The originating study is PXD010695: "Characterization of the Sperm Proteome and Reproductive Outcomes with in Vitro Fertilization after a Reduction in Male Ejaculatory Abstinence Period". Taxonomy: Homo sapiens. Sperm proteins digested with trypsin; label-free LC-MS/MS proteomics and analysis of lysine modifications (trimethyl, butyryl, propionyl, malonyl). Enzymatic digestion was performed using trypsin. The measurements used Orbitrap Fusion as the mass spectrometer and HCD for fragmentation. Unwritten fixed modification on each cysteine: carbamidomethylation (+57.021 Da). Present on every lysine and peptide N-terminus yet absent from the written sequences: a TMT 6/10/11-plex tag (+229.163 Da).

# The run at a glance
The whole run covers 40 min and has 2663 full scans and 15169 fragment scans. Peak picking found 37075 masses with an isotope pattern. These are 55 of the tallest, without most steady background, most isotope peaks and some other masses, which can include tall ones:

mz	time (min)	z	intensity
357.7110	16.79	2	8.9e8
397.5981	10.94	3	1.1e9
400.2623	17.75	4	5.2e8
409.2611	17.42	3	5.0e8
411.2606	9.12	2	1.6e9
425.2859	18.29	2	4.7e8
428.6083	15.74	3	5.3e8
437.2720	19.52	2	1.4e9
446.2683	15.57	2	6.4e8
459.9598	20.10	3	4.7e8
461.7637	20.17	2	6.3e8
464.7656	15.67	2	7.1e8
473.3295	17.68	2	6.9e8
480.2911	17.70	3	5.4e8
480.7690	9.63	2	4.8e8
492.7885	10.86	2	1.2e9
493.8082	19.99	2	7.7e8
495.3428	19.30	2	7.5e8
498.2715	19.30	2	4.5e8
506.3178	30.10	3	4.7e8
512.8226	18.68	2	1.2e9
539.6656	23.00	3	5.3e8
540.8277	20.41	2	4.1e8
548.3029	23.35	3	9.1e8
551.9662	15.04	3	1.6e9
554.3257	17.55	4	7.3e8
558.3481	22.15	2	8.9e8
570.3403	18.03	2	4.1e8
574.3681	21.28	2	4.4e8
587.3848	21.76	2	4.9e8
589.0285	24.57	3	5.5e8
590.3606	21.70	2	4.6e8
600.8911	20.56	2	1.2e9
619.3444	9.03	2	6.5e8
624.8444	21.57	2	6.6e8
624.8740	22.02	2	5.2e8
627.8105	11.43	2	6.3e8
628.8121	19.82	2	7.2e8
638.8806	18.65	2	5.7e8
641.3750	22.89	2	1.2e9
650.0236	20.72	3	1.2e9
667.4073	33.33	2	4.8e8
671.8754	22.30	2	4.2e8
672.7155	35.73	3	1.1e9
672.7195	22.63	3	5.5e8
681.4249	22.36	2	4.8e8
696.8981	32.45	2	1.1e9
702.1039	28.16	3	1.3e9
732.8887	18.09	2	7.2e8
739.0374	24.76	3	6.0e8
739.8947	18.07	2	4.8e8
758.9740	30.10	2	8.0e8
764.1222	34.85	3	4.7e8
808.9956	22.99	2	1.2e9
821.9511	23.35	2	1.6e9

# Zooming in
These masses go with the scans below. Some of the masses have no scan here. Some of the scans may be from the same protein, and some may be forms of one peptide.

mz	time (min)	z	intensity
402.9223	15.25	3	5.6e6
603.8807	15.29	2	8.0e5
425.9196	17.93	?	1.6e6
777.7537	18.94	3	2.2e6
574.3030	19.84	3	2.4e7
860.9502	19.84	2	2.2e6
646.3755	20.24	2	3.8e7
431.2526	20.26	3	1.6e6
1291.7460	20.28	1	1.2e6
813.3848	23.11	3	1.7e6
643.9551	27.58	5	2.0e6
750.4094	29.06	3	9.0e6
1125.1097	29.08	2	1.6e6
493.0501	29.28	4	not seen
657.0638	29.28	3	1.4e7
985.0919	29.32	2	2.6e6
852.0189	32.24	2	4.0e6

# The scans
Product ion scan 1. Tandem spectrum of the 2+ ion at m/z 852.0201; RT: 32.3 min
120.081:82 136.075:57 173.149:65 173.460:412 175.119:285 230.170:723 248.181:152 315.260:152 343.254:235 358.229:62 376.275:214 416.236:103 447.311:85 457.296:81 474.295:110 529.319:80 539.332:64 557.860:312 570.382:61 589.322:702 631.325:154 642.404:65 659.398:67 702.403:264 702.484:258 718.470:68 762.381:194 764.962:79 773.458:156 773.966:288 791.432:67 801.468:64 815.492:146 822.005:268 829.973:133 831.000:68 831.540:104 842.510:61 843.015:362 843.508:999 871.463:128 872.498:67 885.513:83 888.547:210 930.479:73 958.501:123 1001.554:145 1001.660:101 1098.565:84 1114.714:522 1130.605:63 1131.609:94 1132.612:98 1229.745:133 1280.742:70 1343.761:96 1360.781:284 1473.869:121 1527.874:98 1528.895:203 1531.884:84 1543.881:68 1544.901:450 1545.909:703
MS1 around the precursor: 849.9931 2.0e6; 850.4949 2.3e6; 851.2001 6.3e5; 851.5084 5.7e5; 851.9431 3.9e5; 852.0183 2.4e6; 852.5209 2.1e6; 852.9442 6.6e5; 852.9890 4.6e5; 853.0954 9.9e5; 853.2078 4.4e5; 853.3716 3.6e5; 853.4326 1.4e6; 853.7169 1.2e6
Putative IDs:
- LMDLLGEGLKR: very strong
Peaks accounted for:
- 175.12: y1
- 702.48: y4
- 888.55: y6
- 1114.71: y8
- 557.86: y8²⁺
- 1229.75: y9
- 1360.78: y10
- 343.25: b1
- 474.30: b2
- 589.32: b3
- 702.40: b4
- 815.49: b5
- 1001.55: b7
- 764.96: b10²⁺
- 1343.76: y10-NH3
- 315.26: a1
- 843.02: precursor-H2O²⁺
- 843.51: precursor-NH3²⁺
- 230.17: whole tag

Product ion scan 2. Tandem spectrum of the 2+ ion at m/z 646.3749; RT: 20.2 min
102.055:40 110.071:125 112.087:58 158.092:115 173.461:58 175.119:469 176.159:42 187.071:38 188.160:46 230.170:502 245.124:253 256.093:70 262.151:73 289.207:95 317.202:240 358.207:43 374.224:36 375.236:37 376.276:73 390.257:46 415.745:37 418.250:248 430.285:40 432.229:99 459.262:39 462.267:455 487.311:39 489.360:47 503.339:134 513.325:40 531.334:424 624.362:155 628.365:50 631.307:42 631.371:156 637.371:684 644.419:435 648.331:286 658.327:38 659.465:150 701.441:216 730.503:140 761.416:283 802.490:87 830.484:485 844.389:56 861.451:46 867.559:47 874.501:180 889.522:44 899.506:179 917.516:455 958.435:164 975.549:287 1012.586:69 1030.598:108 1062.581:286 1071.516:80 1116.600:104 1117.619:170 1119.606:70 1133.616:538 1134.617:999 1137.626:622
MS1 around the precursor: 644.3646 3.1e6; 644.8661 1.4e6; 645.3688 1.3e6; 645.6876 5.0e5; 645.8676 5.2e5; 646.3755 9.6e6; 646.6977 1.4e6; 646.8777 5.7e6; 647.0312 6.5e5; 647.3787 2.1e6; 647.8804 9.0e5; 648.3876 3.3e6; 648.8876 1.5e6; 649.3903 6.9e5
Putative IDs:
- STIIGESISR: very strong
Peaks accounted for:
- 175.12: y1
- 262.15: y2
- 375.24: y3
- 462.27: y4
- 648.33: y6
- 761.42: y7
- 874.50: y8
- 975.55: y9
- 317.20: b1
- 418.25: b2
- 531.33: b3
- 644.42: b4
- 701.44: b5
- 830.48: b6
- 917.52: b7
- 1030.60: b8
- 158.09: y1-NH3
- 245.12: y2-NH3
- 358.21: y3-NH3
- 631.31: y6-NH3
- 513.33: b3-H2O
- 899.51: b7-H2O
- 1012.59: b8-H2O
- 289.21: a1
- 390.26: a2
- 503.34: a3
- 802.49: a6
- 889.52: a7
- 637.37: precursor-H2O²⁺
- 187.07: GE internal
- 102.06: imm(E)
- 112.09: imm(R-NH3)
- 230.17: whole tag

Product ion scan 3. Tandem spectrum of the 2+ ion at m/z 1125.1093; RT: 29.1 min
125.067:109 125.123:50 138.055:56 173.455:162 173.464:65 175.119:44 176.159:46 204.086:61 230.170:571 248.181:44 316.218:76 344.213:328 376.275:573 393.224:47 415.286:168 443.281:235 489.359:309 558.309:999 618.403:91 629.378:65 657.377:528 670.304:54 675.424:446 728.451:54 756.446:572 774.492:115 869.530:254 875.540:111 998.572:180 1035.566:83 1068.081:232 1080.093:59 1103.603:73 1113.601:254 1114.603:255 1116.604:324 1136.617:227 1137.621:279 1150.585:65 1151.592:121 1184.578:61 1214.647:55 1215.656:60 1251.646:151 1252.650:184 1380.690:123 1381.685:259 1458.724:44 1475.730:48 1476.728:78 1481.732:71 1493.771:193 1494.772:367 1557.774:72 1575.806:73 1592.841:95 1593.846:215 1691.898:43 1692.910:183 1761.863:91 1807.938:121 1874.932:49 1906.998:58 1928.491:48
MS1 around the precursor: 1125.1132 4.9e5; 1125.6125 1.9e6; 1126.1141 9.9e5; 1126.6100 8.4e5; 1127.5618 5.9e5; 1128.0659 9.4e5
Putative IDs:
- NVDVVLEDTCTVGEIK: very strong
Peaks accounted for:
- 376.28: y1
- 489.36: y2
- 618.40: y3
- 675.42: y4
- 774.49: y5
- 875.54: y6
- 1035.57: y7
- 1136.62: y8
- 1251.65: y9
- 1380.69: y10
- 1493.77: y11
- 1592.84: y12
- 1691.90: y13
- 344.21: b1
- 443.28: b2
- 558.31: b3
- 657.38: b4
- 756.45: b5
- 869.53: b6
- 998.57: b7
- 1113.60: b8
- 1214.65: b9
- 1475.73: b11
- 1575.81: y12-NH3
- 1557.77: b12-NH3
- 316.22: a1
- 415.29: a2
- 629.38: a4
- 728.45: a5
- 1116.60: precursor-NH3²⁺
- 230.17: whole tag
- 1114.60: b8 13C
- 1137.62: y8 13C
- 1215.66: b9 13C
- 1252.65: y9 13C
- 1476.73: b11 13C

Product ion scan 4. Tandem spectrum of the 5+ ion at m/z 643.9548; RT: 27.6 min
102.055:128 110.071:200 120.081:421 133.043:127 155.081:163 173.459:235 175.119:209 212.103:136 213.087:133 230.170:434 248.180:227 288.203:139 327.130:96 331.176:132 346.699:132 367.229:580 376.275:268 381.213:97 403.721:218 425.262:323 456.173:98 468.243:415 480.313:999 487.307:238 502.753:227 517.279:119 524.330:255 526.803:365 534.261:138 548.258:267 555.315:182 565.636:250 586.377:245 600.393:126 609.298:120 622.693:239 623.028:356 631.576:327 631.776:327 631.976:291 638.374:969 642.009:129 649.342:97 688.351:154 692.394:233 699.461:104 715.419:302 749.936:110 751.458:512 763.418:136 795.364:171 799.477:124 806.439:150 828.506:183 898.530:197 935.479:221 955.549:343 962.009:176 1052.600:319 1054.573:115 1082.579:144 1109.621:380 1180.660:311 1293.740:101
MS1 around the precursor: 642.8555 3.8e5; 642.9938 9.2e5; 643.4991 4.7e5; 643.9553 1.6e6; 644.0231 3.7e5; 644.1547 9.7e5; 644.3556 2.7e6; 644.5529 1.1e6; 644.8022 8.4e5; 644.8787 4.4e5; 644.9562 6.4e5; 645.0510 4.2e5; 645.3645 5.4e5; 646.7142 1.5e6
Putative IDs:
- HLPDNECIEKVEIAGPGFINVHLR: very strong
Peaks accounted for:
- 175.12: y1
- 288.20: y2
- 425.26: y3
- 524.33: y4
- 638.37: y5
- 751.46: y6
- 898.53: y7
- 955.55: y8
- 1052.60: y9
- 526.80: y9²⁺
- 1109.62: y10
- 555.32: y10²⁺
- 1180.66: y11
- 1293.74: y12
- 367.23: b1
- 480.31: b2
- 692.39: b4
- 346.70: b4²⁺
- 806.44: b5
- 403.72: b5²⁺
- 935.48: b6
- 468.24: b6²⁺
- 548.26: b7²⁺
- 565.64: b10³⁺
- 962.01: b12²⁺
- 1082.58: b15²⁺
- 155.08: GP internal
- 212.10: GPG internal
- 213.09: PD internal
- 327.13: PDN internal
- 456.17: PDNE internal
- 487.31: EK internal
- 586.38: EKV internal
- 600.39: IEK internal
- 699.46: IEKV internal
- 715.42: EKVE internal
- 102.06: imm(E)
- 110.07: imm(H)
- 120.08: imm(F)
- 133.04: imm(C(cam))
- 230.17: whole tag

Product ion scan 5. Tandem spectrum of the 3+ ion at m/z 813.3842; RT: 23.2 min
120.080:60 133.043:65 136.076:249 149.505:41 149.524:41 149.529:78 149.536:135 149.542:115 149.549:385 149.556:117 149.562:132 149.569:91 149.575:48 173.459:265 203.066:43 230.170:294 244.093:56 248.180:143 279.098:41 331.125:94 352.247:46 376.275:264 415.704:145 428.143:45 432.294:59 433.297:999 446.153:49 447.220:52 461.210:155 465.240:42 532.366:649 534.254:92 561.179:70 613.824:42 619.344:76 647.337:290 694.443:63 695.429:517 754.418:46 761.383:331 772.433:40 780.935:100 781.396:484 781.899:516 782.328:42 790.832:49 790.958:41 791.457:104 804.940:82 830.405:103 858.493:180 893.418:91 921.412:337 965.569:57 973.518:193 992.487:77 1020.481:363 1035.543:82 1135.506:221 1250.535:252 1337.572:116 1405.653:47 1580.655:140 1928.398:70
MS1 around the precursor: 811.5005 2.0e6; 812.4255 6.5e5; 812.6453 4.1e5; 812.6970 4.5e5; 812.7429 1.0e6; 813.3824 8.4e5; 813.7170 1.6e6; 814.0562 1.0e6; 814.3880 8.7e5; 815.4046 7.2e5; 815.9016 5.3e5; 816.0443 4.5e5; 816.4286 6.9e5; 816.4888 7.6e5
Putative IDs:
- GCSLNCVDDSQDYYVGK: very strong
Peaks accounted for:
- 376.28: y1
- 433.30: y2
- 532.37: y3
- 695.43: y4
- 858.49: y5
- 973.52: y6
- 447.22: b2
- 534.25: b3
- 647.34: b4
- 761.38: b5
- 921.41: b6
- 1020.48: b7
- 1135.51: b8
- 1250.54: b9
- 1337.57: b10
- 1580.66: b12
- 619.34: a4
- 893.42: a6
- 992.49: a7
- 203.07: DS internal
- 244.09: QD internal
- 279.10: DY internal
- 331.13: DSQ internal
- 446.15: DDSQ internal
- 133.04: imm(C(cam))
- 136.08: imm(Y)
- 230.17: whole tag

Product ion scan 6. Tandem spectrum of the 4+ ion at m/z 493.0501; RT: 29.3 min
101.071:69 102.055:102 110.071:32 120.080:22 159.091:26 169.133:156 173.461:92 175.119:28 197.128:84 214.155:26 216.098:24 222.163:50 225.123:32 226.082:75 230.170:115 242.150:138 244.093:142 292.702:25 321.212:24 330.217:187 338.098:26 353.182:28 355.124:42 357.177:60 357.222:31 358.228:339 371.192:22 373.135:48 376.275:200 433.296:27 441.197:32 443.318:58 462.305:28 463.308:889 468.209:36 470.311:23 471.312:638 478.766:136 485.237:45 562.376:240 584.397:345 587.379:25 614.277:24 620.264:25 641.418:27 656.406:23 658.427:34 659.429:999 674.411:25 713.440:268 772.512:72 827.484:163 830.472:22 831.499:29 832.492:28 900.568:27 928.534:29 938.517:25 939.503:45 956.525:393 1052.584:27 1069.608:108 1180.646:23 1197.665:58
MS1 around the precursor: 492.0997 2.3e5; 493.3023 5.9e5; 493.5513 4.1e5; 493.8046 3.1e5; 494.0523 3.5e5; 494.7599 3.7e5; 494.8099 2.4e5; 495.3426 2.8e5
Putative IDs:
- QILENELQIPVSK: very strong
Peaks accounted for:
- 376.28: y1
- 463.31: y2
- 562.38: y3
- 659.43: y4
- 330.22: y4²⁺
- 772.51: y5
- 900.57: y6
- 358.23: b1
- 471.31: b2
- 584.40: b3
- 713.44: b4
- 827.48: b5
- 956.53: b6
- 1069.61: b7
- 1197.67: b8
- 641.42: y4-H2O
- 321.21: y4-H2O²⁺
- 938.52: b6-H2O
- 939.50: b6-NH3
- 1052.58: b7-NH3
- 1180.65: b8-NH3
- 443.32: a2
- 928.53: a6
- 169.13: PV-CO internal
- 197.13: PV internal
- 214.16: LQ-CO internal
- 216.10: EN-CO internal
- 226.08: EN-H2O internal
- 242.15: LQ internal
- 244.09: EN internal
- 353.18: ELQ-H2O internal
- 355.12: ENE-H2O internal
- 357.18: LEN internal
- 371.19: ELQ internal
- 373.14: ENE internal
- 485.24: NELQ internal
- 101.07: imm(Q)
- 102.06: imm(E)
- 230.17: whole tag

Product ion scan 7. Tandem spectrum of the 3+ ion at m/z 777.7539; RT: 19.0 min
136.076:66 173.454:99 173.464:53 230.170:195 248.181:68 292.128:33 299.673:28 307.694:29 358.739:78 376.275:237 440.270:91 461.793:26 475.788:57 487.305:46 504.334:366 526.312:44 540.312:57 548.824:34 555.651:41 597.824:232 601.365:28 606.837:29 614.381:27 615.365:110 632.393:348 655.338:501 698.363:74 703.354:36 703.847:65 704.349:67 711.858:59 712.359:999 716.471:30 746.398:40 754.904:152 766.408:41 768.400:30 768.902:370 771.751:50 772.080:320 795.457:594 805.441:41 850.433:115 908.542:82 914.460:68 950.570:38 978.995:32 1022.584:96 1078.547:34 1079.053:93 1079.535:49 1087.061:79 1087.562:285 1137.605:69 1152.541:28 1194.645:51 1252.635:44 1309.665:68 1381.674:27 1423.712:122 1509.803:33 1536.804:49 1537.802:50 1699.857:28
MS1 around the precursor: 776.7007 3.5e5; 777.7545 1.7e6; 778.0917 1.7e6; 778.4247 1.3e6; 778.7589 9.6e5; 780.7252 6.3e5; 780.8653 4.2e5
Putative IDs:
- KEYAEDDNIYQQK: very strong
Peaks accounted for:
- 376.28: y1
- 504.33: y2
- 632.39: y3
- 795.46: y4
- 908.54: y5
- 1022.58: y6
- 1137.61: y7
- 1252.64: y8
- 1381.67: y9
- 716.47: b2
- 358.74: b2²⁺
- 440.27: b3²⁺
- 950.57: b4
- 475.79: b4²⁺
- 540.31: b5²⁺
- 1194.65: b6
- 597.82: b6²⁺
- 1309.67: b7
- 655.34: b7²⁺
- 1423.71: b8
- 712.36: b8²⁺
- 1536.80: b9
- 768.90: b9²⁺
- 1699.86: b10
- 850.43: b10²⁺
- 914.46: b11²⁺
- 487.31: y2-NH3
- 614.38: y3-H2O
- 615.37: y3-NH3
- 703.35: b8-H2O²⁺
- 703.85: b8-NH3²⁺
- 771.75: precursor-H2O³⁺
- 772.08: precursor-NH3³⁺
- 292.13: YQ internal
- 136.08: imm(Y)
- 230.17: whole tag
- 704.35: b8-NH3²⁺ 13C
- 1537.80: b9 13C

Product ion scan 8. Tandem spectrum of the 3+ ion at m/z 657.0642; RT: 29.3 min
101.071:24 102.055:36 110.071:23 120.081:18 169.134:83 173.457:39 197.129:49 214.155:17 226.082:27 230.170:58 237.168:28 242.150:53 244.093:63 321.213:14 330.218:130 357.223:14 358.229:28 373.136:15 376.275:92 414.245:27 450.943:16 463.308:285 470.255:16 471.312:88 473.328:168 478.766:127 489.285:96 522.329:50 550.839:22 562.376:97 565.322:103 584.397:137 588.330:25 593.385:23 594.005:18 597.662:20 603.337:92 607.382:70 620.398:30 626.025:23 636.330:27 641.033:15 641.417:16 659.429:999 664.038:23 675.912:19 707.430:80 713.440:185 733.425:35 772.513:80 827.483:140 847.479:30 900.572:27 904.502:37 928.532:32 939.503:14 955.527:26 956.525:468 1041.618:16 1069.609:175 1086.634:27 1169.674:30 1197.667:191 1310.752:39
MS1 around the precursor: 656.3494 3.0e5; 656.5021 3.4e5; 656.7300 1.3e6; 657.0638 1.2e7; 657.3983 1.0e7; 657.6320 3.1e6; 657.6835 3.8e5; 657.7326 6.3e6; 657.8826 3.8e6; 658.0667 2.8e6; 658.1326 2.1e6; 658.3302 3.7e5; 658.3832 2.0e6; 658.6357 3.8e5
The same neutral mass as scan 6, in a different charge state and at about the same time. Recurring here: scan 6's b8, y1, y2, y3, y4, y4²⁺, y5 and y6.
Putative IDs:
- QILENELQIPVSK: very strong
Peaks accounted for:
- 376.28: y1
- 463.31: y2
- 562.38: y3
- 659.43: y4
- 330.22: y4²⁺
- 772.51: y5
- 900.57: y6
- 358.23: b1
- 471.31: b2
- 584.40: b3
- 713.44: b4
- 827.48: b5
- 956.53: b6
- 1069.61: b7
- 1197.67: b8
- 1310.75: b9
- 641.42: y4-H2O
- 321.21: y4-H2O²⁺
- 939.50: b6-NH3
- 928.53: a6
- 1041.62: a7
- 1169.67: a8
- 169.13: PV-CO internal
- 197.13: PV internal
- 214.16: LQ-CO internal
- 226.08: EN-H2O internal
- 242.15: LQ internal
- 244.09: EN internal
- 373.14: ENE internal
- 101.07: imm(Q)
- 102.06: imm(E)
- 230.17: whole tag

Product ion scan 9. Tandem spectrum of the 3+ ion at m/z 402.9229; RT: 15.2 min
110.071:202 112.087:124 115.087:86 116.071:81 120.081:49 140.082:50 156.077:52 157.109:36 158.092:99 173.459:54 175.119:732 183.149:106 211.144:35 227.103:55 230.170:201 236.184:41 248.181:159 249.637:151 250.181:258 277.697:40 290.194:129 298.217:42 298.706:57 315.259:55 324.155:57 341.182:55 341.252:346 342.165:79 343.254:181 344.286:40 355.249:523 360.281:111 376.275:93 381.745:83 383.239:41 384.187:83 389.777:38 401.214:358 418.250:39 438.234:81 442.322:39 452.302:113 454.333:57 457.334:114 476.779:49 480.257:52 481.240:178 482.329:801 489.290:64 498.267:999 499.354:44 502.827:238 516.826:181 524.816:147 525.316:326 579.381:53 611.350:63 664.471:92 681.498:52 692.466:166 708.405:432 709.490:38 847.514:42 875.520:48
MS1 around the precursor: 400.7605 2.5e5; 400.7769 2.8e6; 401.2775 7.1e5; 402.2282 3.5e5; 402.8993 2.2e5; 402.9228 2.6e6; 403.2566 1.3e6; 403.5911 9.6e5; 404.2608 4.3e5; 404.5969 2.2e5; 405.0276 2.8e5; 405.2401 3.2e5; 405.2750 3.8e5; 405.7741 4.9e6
Putative IDs:
- LRPLPPER: very strong
Peaks accounted for:
- 175.12: y1
- 401.21: y3
- 498.27: y4
- 249.64: y4²⁺
- 611.35: y5
- 708.41: y6
- 343.25: b1
- 499.35: b2
- 250.18: b2²⁺
- 298.71: b3²⁺
- 709.49: b4
- 355.25: b4²⁺
- 452.30: b6²⁺
- 516.83: b7²⁺
- 157.11: y1-H2O
- 158.09: y1-NH3
- 384.19: y3-NH3
- 480.26: y4-H2O
- 481.24: y4-NH3
- 482.33: b2-NH3
- 579.38: b3-NH3
- 290.19: b3-NH3²⁺
- 692.47: b4-NH3
- 315.26: a1
- 681.50: a4
- 183.15: PL-CO internal
- 211.14: PL internal
- 227.10: PE internal
- 324.16: PPE internal
- 112.09: imm(R-NH3)
- 230.17: whole tag

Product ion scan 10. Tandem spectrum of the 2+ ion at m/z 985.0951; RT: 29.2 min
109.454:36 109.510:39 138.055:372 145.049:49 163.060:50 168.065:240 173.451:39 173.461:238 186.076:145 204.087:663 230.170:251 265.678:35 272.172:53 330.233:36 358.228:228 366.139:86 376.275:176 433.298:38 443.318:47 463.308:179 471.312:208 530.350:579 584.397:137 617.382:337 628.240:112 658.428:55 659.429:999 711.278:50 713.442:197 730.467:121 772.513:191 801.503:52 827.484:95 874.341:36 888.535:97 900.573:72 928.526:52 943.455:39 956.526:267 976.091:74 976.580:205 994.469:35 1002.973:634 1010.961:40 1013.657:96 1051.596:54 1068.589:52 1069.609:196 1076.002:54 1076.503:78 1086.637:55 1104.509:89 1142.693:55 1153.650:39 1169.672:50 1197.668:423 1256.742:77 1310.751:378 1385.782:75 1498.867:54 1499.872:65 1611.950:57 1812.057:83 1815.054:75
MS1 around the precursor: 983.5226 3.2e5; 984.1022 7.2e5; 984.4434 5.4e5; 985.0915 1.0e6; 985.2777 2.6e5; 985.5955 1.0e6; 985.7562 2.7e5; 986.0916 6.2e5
Same neutral mass as scan 6, at another charge and at about the same time. The peaks in common include scan 6's b6, b7, b8, y1, y2, y4, y5 and y6.
Putative IDs:
- QILENELQIPVSK: very strong
Peaks accounted for:
- 376.28: y1
- 463.31: y2
- 659.43: y4
- 772.51: y5
- 900.57: y6
- 1013.66: y7
- 1142.69: y8
- 1256.74: y9
- 1385.78: y10
- 1498.87: y11
- 1611.95: y12
- 358.23: b1
- 471.31: b2
- 584.40: b3
- 713.44: b4
- 827.48: b5
- 956.53: b6
- 1069.61: b7
- 1197.67: b8
- 1310.75: b9
- 1051.60: b7-H2O
- 330.23: a1
- 443.32: a2
- 928.53: a6
- 1169.67: a8
- 976.09: precursor-H2O²⁺
- 976.58: precursor-NH3²⁺
- 230.17: whole tag
- 1499.87: y11 13C

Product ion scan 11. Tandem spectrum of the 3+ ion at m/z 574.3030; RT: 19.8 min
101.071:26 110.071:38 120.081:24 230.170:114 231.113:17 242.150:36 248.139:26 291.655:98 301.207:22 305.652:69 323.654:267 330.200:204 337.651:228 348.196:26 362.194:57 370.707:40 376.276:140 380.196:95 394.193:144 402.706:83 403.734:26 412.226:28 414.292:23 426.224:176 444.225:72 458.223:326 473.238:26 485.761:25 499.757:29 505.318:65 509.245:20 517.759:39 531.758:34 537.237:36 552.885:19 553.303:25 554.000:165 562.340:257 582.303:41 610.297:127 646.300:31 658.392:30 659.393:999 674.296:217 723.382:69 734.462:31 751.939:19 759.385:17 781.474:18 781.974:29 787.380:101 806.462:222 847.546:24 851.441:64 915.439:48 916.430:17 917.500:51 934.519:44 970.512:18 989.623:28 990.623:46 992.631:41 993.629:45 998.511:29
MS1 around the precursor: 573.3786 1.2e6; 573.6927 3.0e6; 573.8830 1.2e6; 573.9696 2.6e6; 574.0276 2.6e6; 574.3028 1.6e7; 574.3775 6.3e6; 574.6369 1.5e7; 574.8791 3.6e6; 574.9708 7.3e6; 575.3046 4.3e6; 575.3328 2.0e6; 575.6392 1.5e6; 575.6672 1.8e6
Putative IDs:
- M(+15.99)CHLQFPGEK: very strong
Peaks accounted for:
- 376.28: y1
- 505.32: y2
- 562.34: y3
- 659.39: y4
- 330.20: y4²⁺
- 806.46: y5
- 403.73: y5²⁺
- 934.52: y6
- 537.24: b2
- 674.30: b3
- 337.65: b3²⁺
- 787.38: b4
- 394.19: b4²⁺
- 915.44: b5
- 458.22: b5²⁺
- 531.76: b6²⁺
- 917.50: y6-NH3
- 473.24: b2-CH4SO
- 610.30: b3-CH4SO
- 723.38: b4-CH4SO
- 851.44: b5-CH4SO
- 998.51: b6-CH4SO
- 509.25: a2
- 646.30: a3
- 759.39: a4
- 242.15: LQ internal
- 101.07: imm(Q)
- 110.07: imm(H)
- 120.08: imm(F)
- 230.17: whole tag

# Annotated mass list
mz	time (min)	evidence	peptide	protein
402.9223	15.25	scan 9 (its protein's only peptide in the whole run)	LRPLPPER	UAP1L1 (rests on one peptide)
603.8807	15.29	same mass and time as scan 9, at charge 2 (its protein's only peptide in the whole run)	LRPLPPER	UAP1L1 (rests on one peptide)
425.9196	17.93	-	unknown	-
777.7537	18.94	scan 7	KEYAEDDNIYQQK	OTUB1
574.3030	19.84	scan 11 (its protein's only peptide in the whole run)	M(+15.99)CHLQFPGEK	PATE1 (rests on one peptide)
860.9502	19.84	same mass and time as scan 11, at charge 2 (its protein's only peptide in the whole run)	M(+15.99)CHLQFPGEK	PATE1 (rests on one peptide)
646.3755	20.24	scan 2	STIIGESISR	RARS1
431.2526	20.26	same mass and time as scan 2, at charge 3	STIIGESISR	RARS1
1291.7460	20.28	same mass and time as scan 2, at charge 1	STIIGESISR	RARS1
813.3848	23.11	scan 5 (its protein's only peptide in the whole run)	GCSLNCVDDSQDYYVGK	PSCA (rests on one peptide)
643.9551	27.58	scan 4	HLPDNECIEKVEIAGPGFINVHLR	RARS1
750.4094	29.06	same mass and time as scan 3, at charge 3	NVDVVLEDTCTVGEIK	FAF1
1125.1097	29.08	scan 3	NVDVVLEDTCTVGEIK	FAF1
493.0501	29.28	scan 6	QILENELQIPVSK	FAF1
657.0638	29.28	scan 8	QILENELQIPVSK	FAF1
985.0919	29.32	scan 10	QILENELQIPVSK	FAF1
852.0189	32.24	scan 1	LMDLLGEGLKR	RARS1

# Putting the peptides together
- Scans 1, 2 and 4: 3 peptides of Arginine--tRNA ligase, cytoplasmic (RARS1, P54136). These scans cover residues 144-167, 214-223 and 462-472 of its 660 residues.
- Scans 3, 6, 8 and 10: 2 peptides of FAS-associated factor 1 (FAF1, Q9UNN5). These scans cover residues 111-139 of its 650 residues.